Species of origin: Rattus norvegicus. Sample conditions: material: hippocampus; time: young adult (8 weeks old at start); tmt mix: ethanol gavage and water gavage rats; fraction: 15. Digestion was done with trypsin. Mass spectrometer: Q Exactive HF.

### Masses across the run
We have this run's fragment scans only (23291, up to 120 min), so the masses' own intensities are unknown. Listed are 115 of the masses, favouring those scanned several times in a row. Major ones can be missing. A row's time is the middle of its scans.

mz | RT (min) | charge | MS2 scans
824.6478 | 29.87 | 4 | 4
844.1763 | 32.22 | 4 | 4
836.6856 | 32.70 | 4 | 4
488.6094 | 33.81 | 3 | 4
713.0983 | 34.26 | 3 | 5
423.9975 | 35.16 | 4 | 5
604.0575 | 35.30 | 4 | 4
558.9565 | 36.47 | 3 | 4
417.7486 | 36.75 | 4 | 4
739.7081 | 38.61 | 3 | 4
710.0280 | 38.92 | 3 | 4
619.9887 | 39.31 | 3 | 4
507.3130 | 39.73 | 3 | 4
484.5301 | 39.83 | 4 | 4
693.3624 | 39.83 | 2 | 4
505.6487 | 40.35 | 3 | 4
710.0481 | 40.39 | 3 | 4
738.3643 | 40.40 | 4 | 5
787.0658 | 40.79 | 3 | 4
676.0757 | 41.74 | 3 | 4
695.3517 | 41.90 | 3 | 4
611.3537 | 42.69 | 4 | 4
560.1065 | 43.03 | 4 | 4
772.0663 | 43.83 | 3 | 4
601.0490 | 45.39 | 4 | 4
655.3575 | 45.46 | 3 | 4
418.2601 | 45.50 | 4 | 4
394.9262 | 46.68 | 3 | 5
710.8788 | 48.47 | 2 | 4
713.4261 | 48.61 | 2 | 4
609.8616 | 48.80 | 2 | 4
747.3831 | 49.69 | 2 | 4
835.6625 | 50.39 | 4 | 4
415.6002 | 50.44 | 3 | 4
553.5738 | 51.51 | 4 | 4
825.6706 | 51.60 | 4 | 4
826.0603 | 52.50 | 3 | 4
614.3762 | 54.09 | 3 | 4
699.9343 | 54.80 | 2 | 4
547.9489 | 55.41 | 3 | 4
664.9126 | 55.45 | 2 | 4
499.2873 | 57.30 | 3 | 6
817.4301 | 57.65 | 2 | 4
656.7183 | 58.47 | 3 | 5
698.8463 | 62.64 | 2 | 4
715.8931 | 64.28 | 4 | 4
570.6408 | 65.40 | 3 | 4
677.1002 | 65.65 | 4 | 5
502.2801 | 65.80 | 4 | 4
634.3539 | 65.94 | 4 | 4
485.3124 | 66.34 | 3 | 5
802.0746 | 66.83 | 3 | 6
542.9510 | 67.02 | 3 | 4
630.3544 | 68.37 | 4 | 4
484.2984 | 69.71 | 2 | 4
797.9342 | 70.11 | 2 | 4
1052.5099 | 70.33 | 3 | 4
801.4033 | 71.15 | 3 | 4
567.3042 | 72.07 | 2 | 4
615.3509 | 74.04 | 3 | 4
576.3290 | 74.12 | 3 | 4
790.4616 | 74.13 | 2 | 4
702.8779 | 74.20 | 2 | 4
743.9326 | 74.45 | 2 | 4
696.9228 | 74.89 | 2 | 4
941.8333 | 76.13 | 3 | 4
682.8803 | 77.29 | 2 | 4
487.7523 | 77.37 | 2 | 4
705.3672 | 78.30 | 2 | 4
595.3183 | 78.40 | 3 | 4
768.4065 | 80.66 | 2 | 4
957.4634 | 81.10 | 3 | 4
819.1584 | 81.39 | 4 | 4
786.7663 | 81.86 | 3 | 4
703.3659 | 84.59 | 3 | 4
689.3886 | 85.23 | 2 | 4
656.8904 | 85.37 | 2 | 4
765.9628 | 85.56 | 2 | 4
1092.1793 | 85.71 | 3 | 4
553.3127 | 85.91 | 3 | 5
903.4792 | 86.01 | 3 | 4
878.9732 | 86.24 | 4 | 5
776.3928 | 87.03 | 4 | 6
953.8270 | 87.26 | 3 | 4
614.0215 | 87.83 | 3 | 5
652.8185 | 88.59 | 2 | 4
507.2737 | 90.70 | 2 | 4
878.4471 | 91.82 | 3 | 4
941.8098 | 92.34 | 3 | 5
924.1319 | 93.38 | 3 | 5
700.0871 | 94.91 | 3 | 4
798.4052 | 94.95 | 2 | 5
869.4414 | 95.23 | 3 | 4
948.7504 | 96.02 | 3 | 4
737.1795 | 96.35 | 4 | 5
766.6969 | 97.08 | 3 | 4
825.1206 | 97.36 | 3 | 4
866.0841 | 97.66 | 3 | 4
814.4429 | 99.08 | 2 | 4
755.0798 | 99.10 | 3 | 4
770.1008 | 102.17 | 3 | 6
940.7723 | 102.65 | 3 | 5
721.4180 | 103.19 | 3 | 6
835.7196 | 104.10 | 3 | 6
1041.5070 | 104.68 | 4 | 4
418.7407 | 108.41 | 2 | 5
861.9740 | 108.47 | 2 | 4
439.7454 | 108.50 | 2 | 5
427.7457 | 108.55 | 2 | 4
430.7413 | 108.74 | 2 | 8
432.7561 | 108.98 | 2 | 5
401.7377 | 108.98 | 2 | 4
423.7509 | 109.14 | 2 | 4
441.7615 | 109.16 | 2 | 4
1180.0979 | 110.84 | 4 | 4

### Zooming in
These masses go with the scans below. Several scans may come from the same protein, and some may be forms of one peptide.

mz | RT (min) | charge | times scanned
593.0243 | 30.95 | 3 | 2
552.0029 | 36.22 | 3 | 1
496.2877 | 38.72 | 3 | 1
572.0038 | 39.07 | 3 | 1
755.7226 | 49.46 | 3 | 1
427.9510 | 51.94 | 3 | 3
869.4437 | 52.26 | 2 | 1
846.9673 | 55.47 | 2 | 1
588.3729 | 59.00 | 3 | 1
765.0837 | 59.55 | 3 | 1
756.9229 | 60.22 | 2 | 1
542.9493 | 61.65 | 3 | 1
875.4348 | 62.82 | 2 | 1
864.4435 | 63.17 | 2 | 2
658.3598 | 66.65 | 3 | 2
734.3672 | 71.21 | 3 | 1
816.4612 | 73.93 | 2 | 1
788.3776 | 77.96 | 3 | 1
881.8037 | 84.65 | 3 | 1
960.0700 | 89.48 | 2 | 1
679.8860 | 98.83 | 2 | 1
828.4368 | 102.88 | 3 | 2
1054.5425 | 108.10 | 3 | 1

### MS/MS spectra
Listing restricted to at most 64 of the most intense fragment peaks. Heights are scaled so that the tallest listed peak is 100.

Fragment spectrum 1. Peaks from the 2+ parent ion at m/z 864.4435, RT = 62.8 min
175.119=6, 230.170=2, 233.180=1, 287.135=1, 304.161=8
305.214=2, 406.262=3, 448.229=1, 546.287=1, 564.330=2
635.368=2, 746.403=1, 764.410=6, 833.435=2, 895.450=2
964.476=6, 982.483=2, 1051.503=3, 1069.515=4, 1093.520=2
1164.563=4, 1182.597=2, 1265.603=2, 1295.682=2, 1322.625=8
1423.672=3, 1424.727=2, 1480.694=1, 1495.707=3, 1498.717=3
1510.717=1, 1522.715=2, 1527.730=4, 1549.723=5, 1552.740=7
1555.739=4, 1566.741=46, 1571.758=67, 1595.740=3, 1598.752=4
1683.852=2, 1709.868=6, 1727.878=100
Peak labels:
y(1) +R 175.119
y(2) +E 304.161
y(4) +LE 546.287
y(6) +SI 746.403
y(7) +S 833.435
y(8) +M 964.476
y(9) +E 1093.520
y(10) +A 1164.563
y(11) +T 1265.603
y(12) +G 1322.625
b(1) +(tmtpro)-T 406.262
b(3) +GT 564.330
b(4) +A 635.368
b(5) +E 764.410
b(6) +M 895.450
b(7) +S 982.483
b(8) +S 1069.515
b(9) +I 1182.597
b(10) +L 1295.682
b(11) +E 1424.727
y(2)-NH3 287.135
b(8)-H2O 1051.503
p 1727.878
cleaved tag 305.214
ID: (tmtpro)-TGTAEMSSILEER
Estimated probability: 0.99
Runners-up: none found
Source protein: ATP synthase F(1) complex subunit alpha, mitochondrial (Atp5f1a, P15999)

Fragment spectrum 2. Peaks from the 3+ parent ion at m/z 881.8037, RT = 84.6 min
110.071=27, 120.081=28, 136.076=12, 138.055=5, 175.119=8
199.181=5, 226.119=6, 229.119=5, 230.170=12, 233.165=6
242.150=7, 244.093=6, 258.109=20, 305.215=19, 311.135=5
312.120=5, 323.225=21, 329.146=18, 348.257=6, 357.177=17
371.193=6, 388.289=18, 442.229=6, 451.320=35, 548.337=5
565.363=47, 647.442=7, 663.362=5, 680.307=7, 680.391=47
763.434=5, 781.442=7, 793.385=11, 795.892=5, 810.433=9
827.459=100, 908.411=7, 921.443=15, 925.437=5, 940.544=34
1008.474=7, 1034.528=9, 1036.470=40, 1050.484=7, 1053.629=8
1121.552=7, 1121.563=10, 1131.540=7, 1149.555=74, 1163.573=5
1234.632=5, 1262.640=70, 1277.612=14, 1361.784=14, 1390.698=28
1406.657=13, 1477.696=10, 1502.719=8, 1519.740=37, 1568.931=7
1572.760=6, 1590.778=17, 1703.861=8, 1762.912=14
Peak labels:
y(1) +K(tmtpro) 451.320
y(2) +N 565.363
y(3) +D 680.391
y(4) +F 827.459
y(5) +I 940.544
y(6) +L 1053.629
b(2) +ID 229.119
b(3) +Q 357.177
b(8) 908.411
b(9) +Q 1036.470
b(10) +L 1149.555
b(11) +I 1262.640
b(12) +Q 1390.698
b(13) +E 1519.740
b(14) +A 1590.778
b(14)^2 795.892
b(15) +L 1703.861
y(2)-NH3 548.337
y(3)-NH3 663.362
y(4)-NH3 810.433
b(10)-H2O 1131.540
b(13)-NH3 1502.719
b(14)-H2O 1572.760
a(9) 1008.474
a(10) 1121.563
QL internal 242.150
DQ internal 244.093
QE internal 258.109
QEA-H2O internal 311.135
QEA internal 329.146
QLE internal 371.193
IQEA internal 442.229
imm H 110.071
imm F 120.081
cleaved tag 305.215
ID: IDQLEGDHQLIQEALIFDNK(tmtpro)
Estimated probability: 0.99
Runners-up: none found
Source protein: Alpha-actinin-1 (Actn1, Q9Z1P2)

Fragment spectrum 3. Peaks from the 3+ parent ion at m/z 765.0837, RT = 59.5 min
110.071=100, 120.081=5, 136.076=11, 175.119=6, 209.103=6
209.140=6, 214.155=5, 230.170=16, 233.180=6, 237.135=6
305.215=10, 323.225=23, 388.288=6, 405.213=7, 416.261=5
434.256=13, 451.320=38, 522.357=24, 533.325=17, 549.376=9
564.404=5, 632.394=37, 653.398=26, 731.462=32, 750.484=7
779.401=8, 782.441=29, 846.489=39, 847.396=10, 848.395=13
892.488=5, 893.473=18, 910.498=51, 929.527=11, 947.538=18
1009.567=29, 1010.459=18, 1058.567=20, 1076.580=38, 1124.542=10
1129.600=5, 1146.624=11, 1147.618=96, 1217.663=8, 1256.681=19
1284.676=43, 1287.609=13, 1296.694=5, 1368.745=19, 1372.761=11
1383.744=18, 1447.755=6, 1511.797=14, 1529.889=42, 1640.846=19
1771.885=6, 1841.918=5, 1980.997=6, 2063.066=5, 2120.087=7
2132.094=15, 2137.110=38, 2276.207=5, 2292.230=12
Peak labels:
y(1) +K(tmtpro) 451.320
y(2) +A 522.357
y(3) +M 653.398
y(4) +E 782.441
y(5) +Q 910.498
y(6) +V 1009.567
y(7) +H 1146.624
y(8) +A 1217.663
y(10) +TE 1447.755
b(1) +(tmtpro)-E 434.256
b(2) +V 533.325
b(3) +V 632.394
b(4) +V 731.462
b(5) +D 846.489
b(6) +T 947.538
b(7) +E 1076.580
b(8) +A 1147.618
b(9) +H 1284.676
b(10) +V 1383.744
b(11) +Q 1511.797
b(12) +E 1640.846
b(13) +M 1771.885
y(5)-H2O 892.488
y(5)-NH3 893.473
b(6)-H2O 929.527
b(7)-H2O 1058.567
b(8)-H2O 1129.600
a(9) 1256.681
AH internal 209.103
HV-CO internal 209.140
HV internal 237.135
imm H 110.071
cleaved tag 305.215
ID: (tmtpro)-EVVVDTEAHVQEMAK(tmtpro)
Estimated probability: 0.99
Runners-up: none found
Source protein: Family with sequence similarity 185, member A (Fam185a, A0A8I6A565)

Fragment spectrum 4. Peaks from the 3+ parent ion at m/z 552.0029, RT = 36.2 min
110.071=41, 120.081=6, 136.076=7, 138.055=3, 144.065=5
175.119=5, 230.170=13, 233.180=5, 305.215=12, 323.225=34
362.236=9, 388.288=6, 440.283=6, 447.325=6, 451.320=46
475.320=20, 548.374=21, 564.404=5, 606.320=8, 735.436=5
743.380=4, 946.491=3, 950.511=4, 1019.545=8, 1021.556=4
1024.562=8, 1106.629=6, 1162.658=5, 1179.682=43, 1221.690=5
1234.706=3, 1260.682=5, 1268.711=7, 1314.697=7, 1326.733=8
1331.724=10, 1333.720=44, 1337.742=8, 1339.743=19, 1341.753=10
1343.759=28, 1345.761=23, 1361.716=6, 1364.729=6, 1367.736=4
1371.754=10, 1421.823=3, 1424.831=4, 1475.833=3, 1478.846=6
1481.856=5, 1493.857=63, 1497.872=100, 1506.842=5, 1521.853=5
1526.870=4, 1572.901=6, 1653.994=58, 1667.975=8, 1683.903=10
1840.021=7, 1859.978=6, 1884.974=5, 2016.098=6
Peak labels:
y(1) +K(tmtpro) 451.320
y(2) +P 548.374
y(7) 1179.682
b(1) +(tmtpro)-G 362.236
b(2) +I 475.320
b(4) +PY 735.436
b(7) +SQR 1106.629
y(7)-NH3 1162.658
a(2) 447.325
p 1653.994
imm Y 136.076
cleaved tag 305.215
ID: (tmtpro)-GIPYSQRPK(tmtpro)
Estimated probability: 0.99
Runners-up: none found
Source protein: Plexin-A3 (Plxna3, D3ZPX4)

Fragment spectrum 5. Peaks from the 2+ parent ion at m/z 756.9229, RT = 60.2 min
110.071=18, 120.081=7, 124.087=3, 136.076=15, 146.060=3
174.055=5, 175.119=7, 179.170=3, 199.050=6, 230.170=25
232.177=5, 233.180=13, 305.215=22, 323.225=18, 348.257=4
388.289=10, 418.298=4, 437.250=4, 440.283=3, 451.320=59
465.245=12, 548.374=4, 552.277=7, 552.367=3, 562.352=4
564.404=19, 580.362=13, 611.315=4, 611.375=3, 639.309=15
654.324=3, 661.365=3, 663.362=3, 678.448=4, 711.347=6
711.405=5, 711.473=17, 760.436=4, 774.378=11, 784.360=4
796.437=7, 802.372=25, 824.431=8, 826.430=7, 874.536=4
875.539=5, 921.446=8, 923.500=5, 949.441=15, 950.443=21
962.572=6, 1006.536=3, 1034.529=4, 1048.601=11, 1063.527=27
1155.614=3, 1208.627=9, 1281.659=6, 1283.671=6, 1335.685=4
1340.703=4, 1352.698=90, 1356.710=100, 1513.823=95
Peak labels:
y(1) +K(tmtpro) 451.320
y(2) +L 564.404
y(3) +F 711.473
y(4) +Y 874.536
y(6) +SS 1048.601
b(1) +(tmtpro)-C(cam) 465.245
b(2) +S 552.277
b(3) +S 639.309
b(4) +Y 802.372
b(5) +F 949.441
b(4)-H2O 784.360
a(1) 437.250
a(3) 611.315
a(4) 774.378
a(5) 921.446
imm F 120.081
imm Y 136.076
cleaved tag 305.215
ID: (tmtpro)-C(cam)SSYFLK(tmtpro)
Estimated probability: 0.99
Runners-up: none found
Source protein: Coiled-coil-helix-coiled-coil-helix domain-containing protein 7 (Chchd7, A6JFM2)

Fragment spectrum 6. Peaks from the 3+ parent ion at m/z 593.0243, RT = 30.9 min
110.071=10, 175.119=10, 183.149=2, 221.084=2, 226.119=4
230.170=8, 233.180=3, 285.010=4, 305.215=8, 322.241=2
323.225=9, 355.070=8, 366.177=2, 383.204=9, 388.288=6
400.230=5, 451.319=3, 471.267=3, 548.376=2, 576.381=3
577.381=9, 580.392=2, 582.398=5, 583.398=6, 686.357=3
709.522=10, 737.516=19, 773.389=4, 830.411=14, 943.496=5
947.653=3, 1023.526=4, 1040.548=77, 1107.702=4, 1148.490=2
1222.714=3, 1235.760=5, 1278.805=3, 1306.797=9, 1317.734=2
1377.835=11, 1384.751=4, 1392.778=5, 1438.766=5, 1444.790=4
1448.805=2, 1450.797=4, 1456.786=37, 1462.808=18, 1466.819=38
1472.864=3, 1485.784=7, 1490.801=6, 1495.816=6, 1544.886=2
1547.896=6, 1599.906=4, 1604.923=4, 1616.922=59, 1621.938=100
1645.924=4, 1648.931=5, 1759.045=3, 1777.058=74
Peak labels:
y(1) +R 175.119
y(3) +PQ 400.230
y(4) +A 471.267
y(7) +GSA 686.357
y(8) +S 773.389
y(9) +G 830.411
y(10) +L 943.496
y(11) +P 1040.548
b(1) +(tmtpro)-K(tmtpro) 737.516
b(3) +PL 947.653
b(7) 1235.760
b(8) +A 1306.797
b(9) +A 1377.835
y(3)-NH3 383.204
y(11)-NH3 1023.526
a(1) 709.522
a(8) 1278.805
p 1777.058
cleaved tag 305.215
ID: (tmtpro)-K(tmtpro)PLGSGSAAPQR
Estimated probability: 0.99
Runners-up: none found
Source protein: Microtubule-associated protein RP/EB family member 1 (Mapre1, Q66HR2)

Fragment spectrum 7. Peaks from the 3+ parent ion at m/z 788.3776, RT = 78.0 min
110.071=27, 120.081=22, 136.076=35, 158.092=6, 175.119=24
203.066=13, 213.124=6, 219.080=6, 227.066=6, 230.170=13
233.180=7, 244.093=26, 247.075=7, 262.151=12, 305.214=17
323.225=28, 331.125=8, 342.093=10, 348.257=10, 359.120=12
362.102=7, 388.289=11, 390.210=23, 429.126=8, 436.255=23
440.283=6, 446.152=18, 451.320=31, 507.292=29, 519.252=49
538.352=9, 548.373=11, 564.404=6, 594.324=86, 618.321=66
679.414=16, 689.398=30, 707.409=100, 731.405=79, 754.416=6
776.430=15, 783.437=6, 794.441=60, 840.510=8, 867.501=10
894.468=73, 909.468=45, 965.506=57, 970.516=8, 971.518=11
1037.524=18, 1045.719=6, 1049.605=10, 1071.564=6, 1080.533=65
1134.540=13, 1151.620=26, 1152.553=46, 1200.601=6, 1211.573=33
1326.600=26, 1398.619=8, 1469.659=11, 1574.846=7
Peak labels:
y(1) +R 175.119
y(2) +S 262.151
y(3) +Q 390.210
y(4) +E 519.252
y(5) +V 618.321
y(6) +L 731.405
y(7) +Y 894.468
y(8) +A 965.506
y(9) +D 1080.533
y(10) +M 1211.573
y(11) +D 1326.600
b(1) +(tmtpro)-M 436.255
b(2) +A 507.292
b(3) +S 594.324
b(4) +I 707.409
b(5) +S 794.441
b(6) +D 909.468
b(7) +Q 1037.524
b(8) +D 1152.553
b(10) +MD 1398.619
b(11) +A 1469.659
y(1)-NH3 158.092
b(4)-H2O 689.398
b(5)-H2O 776.430
b(8)-H2O 1134.540
a(4) 679.414
SD internal 203.066
DM-CO internal 219.080
DQ internal 244.093
DM internal 247.075
SDQ internal 331.125
DQD internal 359.120
DMD internal 362.102
SDQD internal 446.152
imm Y 136.076
cleaved tag 305.214
ID: (tmtpro)-MASISDQDMDAYLVEQSR
Estimated probability: 0.99
Runners-up: none found
Source protein: Plexin-A3 (Plxna3, D3ZPX4)

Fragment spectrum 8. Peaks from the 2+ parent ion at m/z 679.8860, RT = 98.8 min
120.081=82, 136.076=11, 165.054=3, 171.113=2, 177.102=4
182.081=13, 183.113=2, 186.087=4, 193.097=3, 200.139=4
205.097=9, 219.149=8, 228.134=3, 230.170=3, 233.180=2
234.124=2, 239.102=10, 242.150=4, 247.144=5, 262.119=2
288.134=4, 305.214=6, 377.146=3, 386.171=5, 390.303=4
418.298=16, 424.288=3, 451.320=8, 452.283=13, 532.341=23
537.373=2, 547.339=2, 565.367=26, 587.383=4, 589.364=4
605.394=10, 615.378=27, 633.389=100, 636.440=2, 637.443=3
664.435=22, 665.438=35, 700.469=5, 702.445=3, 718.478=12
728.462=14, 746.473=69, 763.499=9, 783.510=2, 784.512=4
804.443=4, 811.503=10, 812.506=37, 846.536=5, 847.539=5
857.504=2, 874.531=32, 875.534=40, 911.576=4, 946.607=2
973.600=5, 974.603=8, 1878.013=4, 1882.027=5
Peak labels:
y(1) +Y 182.081
y(2) +G 239.102
y(3) +F 386.171
b(1) +(tmtpro)-I 418.298
b(2) +N 532.341
b(3) +T 633.389
b(4) +L 746.473
b(5) +Q 874.531
b(6) +V 973.600
b(3)-H2O 615.378
b(4)-H2O 728.462
b(5)-NH3 857.504
a(1) 390.303
a(3) 605.394
a(4) 718.478
a(5) 846.536
FG-CO internal 177.102
QV-CO internal 200.139
FG internal 205.097
VF-CO internal 219.149
QV internal 228.134
LQ internal 242.150
VF internal 247.144
imm F 120.081
imm Y 136.076
cleaved tag 305.214
ID: (tmtpro)-INTLQVFGY
Estimated probability: 0.99
Runners-up: none found
Source protein: BMP/retinoic acid-inducible neural-specific protein 2 (Brinp2, Q8K1M8)

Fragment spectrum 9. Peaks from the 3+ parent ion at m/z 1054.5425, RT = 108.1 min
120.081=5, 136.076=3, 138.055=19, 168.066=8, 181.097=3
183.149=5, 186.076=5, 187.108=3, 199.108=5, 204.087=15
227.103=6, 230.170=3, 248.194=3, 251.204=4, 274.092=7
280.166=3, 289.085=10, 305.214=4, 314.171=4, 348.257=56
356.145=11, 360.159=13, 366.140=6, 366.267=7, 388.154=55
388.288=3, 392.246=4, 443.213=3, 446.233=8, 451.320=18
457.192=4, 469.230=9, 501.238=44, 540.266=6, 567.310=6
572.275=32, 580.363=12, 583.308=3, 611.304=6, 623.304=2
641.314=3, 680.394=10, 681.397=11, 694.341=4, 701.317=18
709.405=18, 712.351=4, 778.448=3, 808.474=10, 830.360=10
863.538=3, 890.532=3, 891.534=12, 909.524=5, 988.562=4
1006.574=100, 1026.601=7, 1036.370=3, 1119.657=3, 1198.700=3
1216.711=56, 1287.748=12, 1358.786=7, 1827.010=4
Peak labels:
y(1) +K(tmtpro) 451.320
y(2) +E 580.363
y(3) +E 709.405
y(4) +V 808.474
y(5) +T 909.524
y(6) +P 1006.574
y(7) +I 1119.657
y(8) +P 1216.711
y(9) +A 1287.748
y(10) +A 1358.786
y(14) 1827.010
b(2) +(ac)-MD 289.085
b(3) +V 388.154
b(4) +L 501.238
b(5) +A 572.275
b(6) +E 701.317
b(7) +E 830.360
y(6)-H2O 988.562
y(8)-H2O 1198.700
a(3) 360.159
TP-H2O internal 181.097
TP internal 199.108
PE internal 227.103
LAE internal 314.171
PEE internal 356.145
LAEE internal 443.213
TPEE internal 457.192
PEEL internal 469.230
PEELA internal 540.266
PEELAA internal 611.304
imm F 120.081
cleaved tag 305.214
ID: (ac)-MDVLAEEFGSLTPEELAAPIPTVEEK(tmtpro)
Estimated probability: 0.99
Runners-up: none found
Source protein: DNA-directed RNA polymerase subunit beta (Polr3b, A0ABK0L8N3)

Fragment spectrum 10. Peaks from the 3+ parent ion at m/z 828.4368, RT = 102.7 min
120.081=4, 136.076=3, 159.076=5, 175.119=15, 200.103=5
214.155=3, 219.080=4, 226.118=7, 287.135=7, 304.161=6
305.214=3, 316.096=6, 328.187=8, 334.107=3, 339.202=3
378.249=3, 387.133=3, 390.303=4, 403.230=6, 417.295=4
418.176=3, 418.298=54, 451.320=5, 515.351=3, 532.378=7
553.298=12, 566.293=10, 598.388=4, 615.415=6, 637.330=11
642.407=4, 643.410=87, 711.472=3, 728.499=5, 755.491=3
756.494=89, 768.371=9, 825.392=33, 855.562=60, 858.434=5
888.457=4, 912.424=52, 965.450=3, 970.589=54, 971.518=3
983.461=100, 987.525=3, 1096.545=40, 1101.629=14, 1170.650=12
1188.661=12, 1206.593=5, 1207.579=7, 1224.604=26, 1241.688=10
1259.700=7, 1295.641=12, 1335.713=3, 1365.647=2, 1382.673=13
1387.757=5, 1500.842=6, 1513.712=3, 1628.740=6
Peak labels:
y(1) +R 175.119
y(2) +E 304.161
y(3) +V 403.230
y(4) +Y 566.293
y(5) +A 637.330
y(6) +M 768.371
y(7) +G 825.392
y(8) +S 912.424
y(9) +A 983.461
y(10) +I 1096.545
y(11) +Q 1224.604
y(12) +A 1295.641
y(13) +S 1382.673
y(14) +M 1513.712
y(15) +D 1628.740
b(1) +(tmtpro)-L 418.298
b(2) +P 515.351
b(3) +Q 643.410
b(4) +L 756.494
b(5) +V 855.562
b(6) +D 970.589
b(7) +M 1101.629
b(8) +S 1188.661
b(9) +A 1259.700
b(10) +Q 1387.757
b(11) +I 1500.842
y(2)-NH3 287.135
y(9)-H2O 965.450
y(11)-H2O 1206.593
y(11)-NH3 1207.579
y(13)-NH3 1365.647
b(8)-H2O 1170.650
b(9)-H2O 1241.688
a(1) 390.303
a(3) 615.415
a(4) 728.499
SA internal 159.076
AQ internal 200.103
MS internal 219.080
PQ internal 226.118
DMS-H2O internal 316.096
LVD internal 328.187
DMS internal 334.107
PQL internal 339.202
MSAQ internal 418.176
PQLVD internal 553.298
imm Y 136.076
cleaved tag 305.214
ID: (tmtpro)-LPQLVDMSAQIASGMAYVER
Estimated probability: 0.99
Runners-up: none found
Source protein: Proto-oncogene tyrosine-protein kinase Src (Src, Q9WUD9)

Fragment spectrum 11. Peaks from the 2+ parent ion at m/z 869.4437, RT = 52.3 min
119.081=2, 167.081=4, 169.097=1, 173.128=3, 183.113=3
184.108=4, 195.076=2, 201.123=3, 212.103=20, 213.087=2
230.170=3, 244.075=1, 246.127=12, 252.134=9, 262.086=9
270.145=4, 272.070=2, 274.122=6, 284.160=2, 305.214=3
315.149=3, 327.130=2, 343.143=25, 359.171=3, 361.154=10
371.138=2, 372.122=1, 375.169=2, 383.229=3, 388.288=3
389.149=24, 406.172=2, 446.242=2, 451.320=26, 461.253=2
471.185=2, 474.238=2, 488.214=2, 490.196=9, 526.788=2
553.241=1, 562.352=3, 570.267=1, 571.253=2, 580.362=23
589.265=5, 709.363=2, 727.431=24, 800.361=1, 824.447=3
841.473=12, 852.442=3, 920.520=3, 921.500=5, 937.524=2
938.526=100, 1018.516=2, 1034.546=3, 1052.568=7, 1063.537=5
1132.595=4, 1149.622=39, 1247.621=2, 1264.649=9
Peak labels:
y(1) +K(tmtpro) 451.320
y(2) +E 580.362
y(3) +F 727.431
y(4) +N 841.473
y(5) +P 938.526
y(6) +N 1052.568
y(6)^2 526.788
y(7) +P 1149.622
y(8) +D 1264.649
b(2) +VT 201.123
b(3) +C(cam) 361.154
b(4) +I 474.238
b(5) +D 589.265
b(7) +PN 800.361
y(2)-H2O 562.352
y(4)-NH3 824.447
y(5)-H2O 920.520
y(5)-NH3 921.500
y(7)-NH3 1132.595
y(8)-NH3 1247.621
b(2)-H2O 183.113
b(3)-H2O 343.143
b(5)-H2O 571.253
a(2) 173.128
a(4) 446.242
PN-CO internal 184.108
PN internal 212.103
DP internal 213.087
TC(cam)-H2O internal 244.075
C(cam)I-CO internal 246.127
TC(cam) internal 262.086
C(cam)I internal 274.122
DPN internal 327.130
PNF internal 359.171
TC(cam)I internal 375.169
C(cam)ID internal 389.149
PNFE internal 488.214
TC(cam)ID internal 490.196
PNPNF internal 570.267
cleaved tag 305.214
ID: VTC(cam)IDPNPNFEK(tmtpro)
Estimated probability: 0.99
Runners-up: none found
Source protein: Thiol methyltransferase 1A (Tmt1a, Q3KRE2)

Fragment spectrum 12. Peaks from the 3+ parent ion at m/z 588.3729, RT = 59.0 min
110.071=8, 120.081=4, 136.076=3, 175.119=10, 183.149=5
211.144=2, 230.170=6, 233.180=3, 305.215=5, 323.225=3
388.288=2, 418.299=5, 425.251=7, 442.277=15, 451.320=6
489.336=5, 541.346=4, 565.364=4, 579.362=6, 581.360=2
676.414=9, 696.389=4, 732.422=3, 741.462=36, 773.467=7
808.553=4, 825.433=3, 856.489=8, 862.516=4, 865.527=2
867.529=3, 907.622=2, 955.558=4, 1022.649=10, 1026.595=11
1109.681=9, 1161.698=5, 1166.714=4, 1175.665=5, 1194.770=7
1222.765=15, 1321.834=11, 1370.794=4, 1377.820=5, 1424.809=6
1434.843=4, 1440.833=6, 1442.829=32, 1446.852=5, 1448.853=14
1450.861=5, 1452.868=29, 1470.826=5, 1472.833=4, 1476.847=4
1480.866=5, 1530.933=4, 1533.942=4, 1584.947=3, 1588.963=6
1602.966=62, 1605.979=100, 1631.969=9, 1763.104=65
Peak labels:
y(1) +R 175.119
y(4) +PIG 442.277
y(5) +V 541.346
y(7) +SL 741.462
y(8) +D 856.489
y(9) +V 955.558
y(10) +A 1026.595
b(2) +(tmtpro)-K(tmtpro)A 808.553
b(3) +V 907.622
b(4) +D 1022.649
b(5) +S 1109.681
b(6) +L 1222.765
b(7) +V 1321.834
y(4)-NH3 425.251
a(6) 1194.770
p 1763.104
cleaved tag 305.215
ID: (tmtpro)-K(tmtpro)AVDSLVPIGR
Estimated probability: 0.99
Runners-up: none found
Source protein: ATP synthase F(1) complex subunit alpha, mitochondrial (Atp5f1a, P15999)

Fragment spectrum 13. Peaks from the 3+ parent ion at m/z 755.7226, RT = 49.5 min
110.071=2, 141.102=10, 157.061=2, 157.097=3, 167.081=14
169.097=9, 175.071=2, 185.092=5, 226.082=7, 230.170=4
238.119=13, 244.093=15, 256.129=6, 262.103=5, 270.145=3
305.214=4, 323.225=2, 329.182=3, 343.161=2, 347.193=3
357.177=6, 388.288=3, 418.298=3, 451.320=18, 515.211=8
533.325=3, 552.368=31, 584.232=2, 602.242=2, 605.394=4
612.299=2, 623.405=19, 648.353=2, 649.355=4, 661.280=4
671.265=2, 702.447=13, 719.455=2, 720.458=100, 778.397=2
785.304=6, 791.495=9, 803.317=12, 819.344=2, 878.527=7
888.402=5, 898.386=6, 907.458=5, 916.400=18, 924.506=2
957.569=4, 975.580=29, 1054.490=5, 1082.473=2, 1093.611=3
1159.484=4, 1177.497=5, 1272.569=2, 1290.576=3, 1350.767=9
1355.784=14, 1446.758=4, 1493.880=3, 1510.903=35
Peak labels:
y(1) +K(tmtpro) 451.320
y(2) +T 552.368
y(3) +A 623.405
y(4) +P 720.458
y(5) +A 791.495
y(6) +S 878.527
y(7) +P 975.580
b(2) +SS 175.071
b(3) +S 262.103
b(13) 1177.497
b(14) +L 1290.576
y(3)-H2O 605.394
y(4)-H2O 702.447
y(7)-H2O 957.569
b(2)-H2O 157.061
b(3)-H2O 244.093
b(4)-H2O 357.177
b(7)-H2O 612.299
b(13)-H2O 1159.484
b(14)-H2O 1272.569
AP-CO internal 141.102
PS-CO internal 157.097
PS-H2O internal 167.081
AP internal 169.097
PS internal 185.092
PSA-H2O internal 238.119
PSA internal 256.129
PAT internal 270.145
PSAS internal 343.161
PSASGD internal 515.211
cleaved tag 305.214
ID: SSSLPSASGDSSNLPSAPATK(tmtpro)
Estimated probability: 0.99
Runners-up: none found
Source protein: Enhancer trap locus 4 (Etl4, A0A8I6GEH8)

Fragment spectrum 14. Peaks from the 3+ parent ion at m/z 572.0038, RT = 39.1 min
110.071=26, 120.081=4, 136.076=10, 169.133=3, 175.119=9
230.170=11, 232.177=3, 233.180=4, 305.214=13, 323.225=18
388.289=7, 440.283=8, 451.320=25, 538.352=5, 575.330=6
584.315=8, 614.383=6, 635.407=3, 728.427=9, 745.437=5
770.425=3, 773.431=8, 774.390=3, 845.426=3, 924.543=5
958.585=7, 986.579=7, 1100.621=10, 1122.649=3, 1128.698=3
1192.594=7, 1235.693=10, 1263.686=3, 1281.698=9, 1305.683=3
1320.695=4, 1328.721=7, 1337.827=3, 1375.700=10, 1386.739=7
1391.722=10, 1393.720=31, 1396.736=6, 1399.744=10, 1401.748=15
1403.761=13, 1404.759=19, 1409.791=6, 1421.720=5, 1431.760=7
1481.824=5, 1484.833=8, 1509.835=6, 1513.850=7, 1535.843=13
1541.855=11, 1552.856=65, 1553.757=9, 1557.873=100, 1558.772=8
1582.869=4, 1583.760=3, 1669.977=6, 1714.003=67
Peak labels:
y(1) +K(tmtpro) 451.320
y(2) +Y 614.383
y(3) +N 728.427
y(5) +PV 924.543
y(7) +PT 1122.649
b(6) 986.579
b(7) +N 1100.621
b(8) +Y 1263.686
b(2)-NH3 575.330
b(4)-NH3 773.431
a(6) 958.585
a(8) 1235.693
p 1714.003
imm Y 136.076
cleaved tag 305.214
ID: (tmtpro)-MRPTPVNYK(tmtpro)
Estimated probability: 0.90
Runners-up: none found
Source protein: FAST kinase domain-containing protein 2, mitochondrial (Fastkd2, Q5M7V7)

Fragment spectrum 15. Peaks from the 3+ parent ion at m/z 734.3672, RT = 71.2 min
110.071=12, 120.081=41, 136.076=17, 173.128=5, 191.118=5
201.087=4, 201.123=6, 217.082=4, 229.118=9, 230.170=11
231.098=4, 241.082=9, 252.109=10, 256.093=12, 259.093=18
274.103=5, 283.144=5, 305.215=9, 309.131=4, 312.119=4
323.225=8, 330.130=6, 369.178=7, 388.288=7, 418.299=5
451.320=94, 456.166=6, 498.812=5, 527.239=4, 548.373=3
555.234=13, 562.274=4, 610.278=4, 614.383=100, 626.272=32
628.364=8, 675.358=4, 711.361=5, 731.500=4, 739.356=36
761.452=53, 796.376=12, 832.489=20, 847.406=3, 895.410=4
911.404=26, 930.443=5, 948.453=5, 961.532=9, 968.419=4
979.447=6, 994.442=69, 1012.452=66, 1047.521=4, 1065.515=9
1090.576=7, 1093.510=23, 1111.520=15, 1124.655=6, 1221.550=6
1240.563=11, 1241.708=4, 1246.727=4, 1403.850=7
Peak labels: no assignments
ID: no confident match

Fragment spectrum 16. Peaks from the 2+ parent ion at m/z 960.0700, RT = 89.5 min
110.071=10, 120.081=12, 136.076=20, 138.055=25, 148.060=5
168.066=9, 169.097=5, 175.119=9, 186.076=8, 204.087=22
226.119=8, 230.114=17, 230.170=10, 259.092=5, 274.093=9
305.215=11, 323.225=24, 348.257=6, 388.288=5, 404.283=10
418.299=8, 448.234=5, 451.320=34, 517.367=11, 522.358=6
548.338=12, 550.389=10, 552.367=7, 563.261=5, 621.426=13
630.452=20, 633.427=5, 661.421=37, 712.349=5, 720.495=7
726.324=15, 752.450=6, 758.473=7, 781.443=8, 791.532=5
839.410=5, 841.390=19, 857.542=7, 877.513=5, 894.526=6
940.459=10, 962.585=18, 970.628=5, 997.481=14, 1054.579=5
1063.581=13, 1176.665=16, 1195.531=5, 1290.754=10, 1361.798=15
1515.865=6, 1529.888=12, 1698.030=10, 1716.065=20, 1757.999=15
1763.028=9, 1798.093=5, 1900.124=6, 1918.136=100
Peak labels:
y(1) +K(tmtpro) 451.320
y(2) +T 552.367
y(11) 1515.865
b(1) +(tmtpro)-V 404.283
b(7) 1054.579
imm Y 136.076
cleaved tag 305.215
ID: (tmtpro)-VYSASLESLLTK(tmtpro)
Estimated probability: 0.90
Runners-up: none found
Source protein: Myb-binding protein 1A (Mybbp1a, O35821)

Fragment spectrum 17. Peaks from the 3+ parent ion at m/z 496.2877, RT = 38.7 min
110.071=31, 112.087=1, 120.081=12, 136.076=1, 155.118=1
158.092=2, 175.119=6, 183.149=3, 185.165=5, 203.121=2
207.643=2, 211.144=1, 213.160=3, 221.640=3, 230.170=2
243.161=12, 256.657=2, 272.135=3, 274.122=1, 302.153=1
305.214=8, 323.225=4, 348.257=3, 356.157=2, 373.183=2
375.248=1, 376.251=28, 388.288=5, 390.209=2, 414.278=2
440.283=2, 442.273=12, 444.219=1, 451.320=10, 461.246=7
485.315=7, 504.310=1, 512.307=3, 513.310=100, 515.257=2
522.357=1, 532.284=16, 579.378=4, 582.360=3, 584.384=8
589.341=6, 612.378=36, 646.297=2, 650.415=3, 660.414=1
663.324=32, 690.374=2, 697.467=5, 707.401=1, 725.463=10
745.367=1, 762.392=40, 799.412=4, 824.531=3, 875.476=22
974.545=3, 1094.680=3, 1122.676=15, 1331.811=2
Peak labels:
y(1) +R 175.119
y(3) +TN 390.209
y(4) +A 461.246
y(5) +A 532.284
y(6) +M 663.324
y(7) +V 762.392
y(8) +I 875.476
y(9) +V 974.545
b(1) +(tmtpro)-A 376.251
b(2) +H 513.310
b(3) +V 612.378
b(4) +I 725.463
b(5) +V 824.531
y(1)-NH3 158.092
y(2)-NH3 272.135
y(3)-NH3 373.183
y(4)-NH3 444.219
y(5)-NH3 515.257
y(6)-NH3 646.297
y(7)-NH3 745.367
a(1) 348.257
a(2) 485.315
a(3) 584.384
a(4) 697.467
VI-CO internal 185.165
VI internal 213.160
MAA internal 274.122
VMA internal 302.153
imm H 110.071
imm R-NH3 112.087
cleaved tag 305.214
ID: (tmtpro)-AHVIVMAATNR
Estimated probability: 0.90
Runners-up: (tmtpro)-HAVLIQVSC(cam)R (prob. 0.05)
The evidence is split between these peptides.

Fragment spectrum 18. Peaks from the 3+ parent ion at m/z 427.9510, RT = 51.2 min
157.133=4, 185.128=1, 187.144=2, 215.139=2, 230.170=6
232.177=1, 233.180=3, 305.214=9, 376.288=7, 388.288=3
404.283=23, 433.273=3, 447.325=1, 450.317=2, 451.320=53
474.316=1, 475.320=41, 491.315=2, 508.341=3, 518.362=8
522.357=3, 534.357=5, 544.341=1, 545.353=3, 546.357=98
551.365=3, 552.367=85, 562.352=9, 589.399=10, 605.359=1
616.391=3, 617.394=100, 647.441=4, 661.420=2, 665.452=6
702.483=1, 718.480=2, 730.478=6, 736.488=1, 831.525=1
Peak labels:
y(1) +K(tmtpro) 451.320
y(2) +T 552.367
y(3) +I 665.452
y(4) +A 736.488
b(1) +(tmtpro)-V 404.283
b(2) +A 475.320
b(3) +A 546.357
b(4) +A 617.394
b(5) +I 730.478
b(6) +T 831.525
y(2)-H2O 534.357
y(3)-H2O 647.441
y(4)-H2O 718.480
a(1) 376.288
a(2) 447.325
a(3) 518.362
a(4) 589.399
a(5) 702.483
AI-CO internal 157.133
AI internal 185.128
IT-CO internal 187.144
IT internal 215.139
cleaved tag 305.214
ID: (tmtpro)-VAAAITK(tmtpro)
Estimated probability: 0.60
Runners-up: (tmtpro)-VAAALTK(tmtpro) (prob. 0.40)
Mass alone cannot separate the I and L versions.
Source protein: Tropomodulin-2 (Tmod2, P70566)

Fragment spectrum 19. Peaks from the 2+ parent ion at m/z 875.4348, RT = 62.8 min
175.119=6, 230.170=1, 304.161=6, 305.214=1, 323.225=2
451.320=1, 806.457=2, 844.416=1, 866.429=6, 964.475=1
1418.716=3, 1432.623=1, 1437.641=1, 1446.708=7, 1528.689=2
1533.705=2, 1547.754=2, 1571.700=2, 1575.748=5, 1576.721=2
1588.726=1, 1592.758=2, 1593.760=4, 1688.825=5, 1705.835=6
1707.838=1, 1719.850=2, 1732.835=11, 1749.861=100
Peak labels:
y(1) +R 175.119
y(2) +E 304.161
y(8) 964.475
b(11) 1446.708
b(12) +E 1575.748
a(11) 1418.716
a(12) 1547.754
p-H2O^2 866.429
p 1749.861
cleaved tag 305.214
ID: (tmtpro)-TGTAEMSSILEER with a sodium ion in place of a proton (+21.982 Da); the site is not settled
Estimated probability: 0.40
Runners-up: none found
Source protein: ATP synthase F(1) complex subunit alpha, mitochondrial (Atp5f1a, P15999), if the peptide is right

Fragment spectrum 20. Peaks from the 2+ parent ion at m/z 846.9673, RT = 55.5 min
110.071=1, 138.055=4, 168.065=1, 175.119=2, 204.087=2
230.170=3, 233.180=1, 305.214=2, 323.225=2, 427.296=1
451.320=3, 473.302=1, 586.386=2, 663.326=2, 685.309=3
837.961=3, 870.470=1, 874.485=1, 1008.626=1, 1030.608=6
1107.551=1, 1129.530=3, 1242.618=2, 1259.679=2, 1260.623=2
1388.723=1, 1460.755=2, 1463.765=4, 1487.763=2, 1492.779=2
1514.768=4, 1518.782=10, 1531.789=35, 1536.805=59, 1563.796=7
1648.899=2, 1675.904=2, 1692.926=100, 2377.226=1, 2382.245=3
Peak labels:
y(1) +K(tmtpro) 451.320
y(6) 1030.608
y(8) +ND 1259.679
b(3) +(tmtpro)-END 663.326
b(7) 1129.530
b(8) +I 1242.618
p-H2O^2 837.961
p 1692.926
cleaved tag 305.214
ID: (tmtpro)-ENDTLTEIK(tmtpro) with a sodium ion in place of a proton (+21.982 Da) (unlocalised)
Estimated probability: 0.40
Runners-up: none found
Source protein: Tropomodulin-2 (Tmod2, P70566), if the peptide is right

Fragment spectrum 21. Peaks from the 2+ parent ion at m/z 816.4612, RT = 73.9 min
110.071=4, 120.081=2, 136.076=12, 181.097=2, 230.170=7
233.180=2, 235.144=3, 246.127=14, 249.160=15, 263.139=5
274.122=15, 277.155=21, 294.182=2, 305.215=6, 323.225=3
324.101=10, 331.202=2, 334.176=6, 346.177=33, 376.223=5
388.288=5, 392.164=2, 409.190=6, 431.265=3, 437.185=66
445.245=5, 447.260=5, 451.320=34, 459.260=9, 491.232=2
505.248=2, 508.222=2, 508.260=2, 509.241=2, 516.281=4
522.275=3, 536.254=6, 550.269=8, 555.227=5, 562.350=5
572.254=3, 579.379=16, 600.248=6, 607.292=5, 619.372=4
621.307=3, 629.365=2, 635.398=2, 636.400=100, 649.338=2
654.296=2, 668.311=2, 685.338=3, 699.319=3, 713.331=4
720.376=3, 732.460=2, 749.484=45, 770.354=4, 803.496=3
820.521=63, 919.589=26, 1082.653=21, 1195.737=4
Peak labels:
y(1) +K(tmtpro) 451.320
y(2) +Q 579.379
y(3) +G 636.400
y(4) +I 749.484
y(5) +A 820.521
y(6) +V 919.589
y(7) +Y 1082.653
y(8) +I 1195.737
b(2) +LY 277.155
b(3) +C(cam) 437.185
b(4) +I 550.269
b(5) +Y 713.331
y(2)-NH3 562.350
y(3)-NH3 619.372
y(4)-NH3 732.460
y(5)-NH3 803.496
a(2) 249.160
a(3) 409.190
a(4) 522.275
a(5) 685.338
YV-CO internal 235.144
C(cam)I-CO internal 246.127
YV internal 263.139
C(cam)I internal 274.122
YC(cam) internal 324.101
YVA internal 334.176
IYV internal 376.223
IYVA internal 447.260
C(cam)IYV internal 536.254
YC(cam)IY internal 600.248
imm Y 136.076
cleaved tag 305.215
ID: LYC(cam)IYVAIGQK(tmtpro)
Estimated probability: 0.99
Runners-up: none found
Source protein: ATP synthase F(1) complex subunit alpha, mitochondrial (Atp5f1a, P15999)

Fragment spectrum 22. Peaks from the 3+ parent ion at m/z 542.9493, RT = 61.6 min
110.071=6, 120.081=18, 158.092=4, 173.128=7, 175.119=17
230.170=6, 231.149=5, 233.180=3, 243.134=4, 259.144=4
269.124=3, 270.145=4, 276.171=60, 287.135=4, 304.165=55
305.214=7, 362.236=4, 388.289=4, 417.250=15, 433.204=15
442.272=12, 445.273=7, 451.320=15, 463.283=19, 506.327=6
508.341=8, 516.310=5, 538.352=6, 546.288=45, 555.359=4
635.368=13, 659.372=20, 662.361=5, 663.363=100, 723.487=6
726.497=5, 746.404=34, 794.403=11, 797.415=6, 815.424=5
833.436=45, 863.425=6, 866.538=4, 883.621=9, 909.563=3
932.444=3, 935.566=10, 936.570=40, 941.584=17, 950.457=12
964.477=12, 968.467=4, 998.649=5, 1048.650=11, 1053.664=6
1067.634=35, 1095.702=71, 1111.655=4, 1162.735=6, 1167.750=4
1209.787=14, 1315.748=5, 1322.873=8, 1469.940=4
Against scan 1, the neutral mass is about 101.05 Da lighter. Shared peaks include scan 1's y(1), y(2), y(4), y(6), y(7) and y(8). Shifted by that mass: that scan's b(3) to 463.283 (b(2) here), b(5) to 663.363 (b(4) here), b(6) to 794.403 (b(5) here), b(8) to 968.467 (b(7) here).
Peak labels:
y(1) +R 175.119
y(2) +E 304.165
y(3) +E 433.204
y(4) +L 546.288
y(5) +I 659.372
y(6) +S 746.404
y(7) +S 833.436
y(8) +M 964.477
b(1) +(tmtpro)-G 362.236
b(2) +T 463.283
b(4) +AE 663.363
b(5) +M 794.403
b(7) +SS 968.467
y(1)-NH3 158.092
y(2)-NH3 287.135
y(7)-H2O 815.424
b(2)-H2O 445.273
b(3)-H2O 516.310
b(6)-H2O 863.425
b(7)-H2O 950.457
a(3) 506.327
a(4) 635.368
LE internal 243.134
cleaved tag 305.214
ID: (tmtpro)-GTAEMSSILEER
Estimated probability: 0.99
Runners-up: none found
Source protein: ATP synthase F(1) complex subunit alpha, mitochondrial (Atp5f1a, P15999)

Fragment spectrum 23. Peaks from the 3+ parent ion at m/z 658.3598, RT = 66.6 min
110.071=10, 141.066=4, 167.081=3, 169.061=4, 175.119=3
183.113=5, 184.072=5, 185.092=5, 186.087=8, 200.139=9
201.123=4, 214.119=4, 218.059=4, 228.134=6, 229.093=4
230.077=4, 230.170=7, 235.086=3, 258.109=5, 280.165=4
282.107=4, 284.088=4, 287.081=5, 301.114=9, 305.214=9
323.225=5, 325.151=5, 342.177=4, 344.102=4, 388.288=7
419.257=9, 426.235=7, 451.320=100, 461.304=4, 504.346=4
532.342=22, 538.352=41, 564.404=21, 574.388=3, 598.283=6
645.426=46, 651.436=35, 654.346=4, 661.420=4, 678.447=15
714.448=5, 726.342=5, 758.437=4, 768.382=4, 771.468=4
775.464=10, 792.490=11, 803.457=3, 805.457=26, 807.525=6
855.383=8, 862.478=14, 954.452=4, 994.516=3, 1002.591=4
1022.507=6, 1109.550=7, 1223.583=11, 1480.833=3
Peak labels:
y(1) +K(tmtpro) 451.320
y(2) +I 564.404
y(3) +N 678.447
y(4) +N 792.490
b(2) +AN 186.087
b(3) +D 301.114
b(6) +PSL 598.283
b(7) +Q 726.342
b(8) +E 855.383
b(9) +V 954.452
y(3)-NH3 661.420
y(4)-NH3 775.464
y(6)-NH3 1002.591
b(2)-NH3 169.061
b(3)-NH3 284.088
NLN internal 342.177
PSLQ internal 426.235
PSLQEV internal 654.346
cleaved tag 305.214
ID: ANDPSLQEVNLNNIK(tmtpro)
Estimated probability: 0.99
Runners-up: none found
Source protein: Tropomodulin-2 (Tmod2, P70566)

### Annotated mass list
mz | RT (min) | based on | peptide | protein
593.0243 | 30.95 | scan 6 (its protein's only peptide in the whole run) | (tmtpro)-K(tmtpro)PLGSGSAAPQR | Mapre1 (rests on one peptide)
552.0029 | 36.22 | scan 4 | (tmtpro)-GIPYSQRPK(tmtpro) | Plxna3
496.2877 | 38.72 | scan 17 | (tmtpro)-AHVIVMAATNR | -
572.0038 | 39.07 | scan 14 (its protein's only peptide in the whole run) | (tmtpro)-MRPTPVNYK(tmtpro) | Fastkd2 (rests on one peptide)
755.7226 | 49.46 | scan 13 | SSSLPSASGDSSNLPSAPATK(tmtpro) | Etl4
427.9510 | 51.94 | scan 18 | (tmtpro)-VAAAITK(tmtpro) (I or L uncertain) | Tmod2
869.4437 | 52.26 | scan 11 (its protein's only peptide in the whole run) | VTC(cam)IDPNPNFEK(tmtpro) | Tmt1a (rests on one peptide)
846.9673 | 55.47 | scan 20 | (tmtpro)-ENDTLTEIK(tmtpro) + a sodium ion in place of a proton (+21.982 Da) (site open) (only a guess) | Tmod2, if the peptide is right
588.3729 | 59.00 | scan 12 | (tmtpro)-K(tmtpro)AVDSLVPIGR | Atp5f1a
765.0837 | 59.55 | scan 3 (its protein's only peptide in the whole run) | (tmtpro)-EVVVDTEAHVQEMAK(tmtpro) | Fam185a (rests on one peptide)
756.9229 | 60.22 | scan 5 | (tmtpro)-C(cam)SSYFLK(tmtpro) | Chchd7
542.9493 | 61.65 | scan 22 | (tmtpro)-GTAEMSSILEER | Atp5f1a
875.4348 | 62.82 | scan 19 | (tmtpro)-TGTAEMSSILEER, carrying a sodium ion in place of a proton (+21.982 Da) at an undetermined site (only a guess) | Atp5f1a, if the peptide is right
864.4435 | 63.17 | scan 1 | (tmtpro)-TGTAEMSSILEER | Atp5f1a
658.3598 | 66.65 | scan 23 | ANDPSLQEVNLNNIK(tmtpro) | Tmod2
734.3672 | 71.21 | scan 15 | not assigned | -
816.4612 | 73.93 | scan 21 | LYC(cam)IYVAIGQK(tmtpro) | Atp5f1a
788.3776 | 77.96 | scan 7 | (tmtpro)-MASISDQDMDAYLVEQSR | Plxna3
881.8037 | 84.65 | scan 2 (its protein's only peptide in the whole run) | IDQLEGDHQLIQEALIFDNK(tmtpro) | Actn1 (rests on one peptide)
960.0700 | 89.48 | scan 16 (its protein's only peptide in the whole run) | (tmtpro)-VYSASLESLLTK(tmtpro) | Mybbp1a (rests on one peptide)
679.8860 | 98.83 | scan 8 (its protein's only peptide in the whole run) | (tmtpro)-INTLQVFGY | Brinp2 (rests on one peptide)
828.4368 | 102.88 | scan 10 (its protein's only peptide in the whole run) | (tmtpro)-LPQLVDMSAQIASGMAYVER | Src (rests on one peptide)
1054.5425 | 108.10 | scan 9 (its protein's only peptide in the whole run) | (ac)-MDVLAEEFGSLTPEELAAPIPTVEEK(tmtpro) | Polr3b (rests on one peptide)

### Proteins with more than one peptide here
- Scans 1, 12, 21 and 22: 4 peptides of ATP synthase F(1) complex subunit alpha, mitochondrial (Atp5f1a, P15999). These scans cover residues 46-58, 194-204 and 242-252 of its 553 residues. Scan 19 may belong here too.
- Scans 4 and 7: 2 peptides of Plexin-A3 (Plxna3, D3ZPX4). These scans cover residues 1518-1526 and 1799-1816 of its 1872 residues.
- Scans 18 and 23: 2 peptides of Tropomodulin-2 (Tmod2, P70566). These scans cover residues 194-208 and 330-336 of its 351 residues. Scan 20 may belong here too.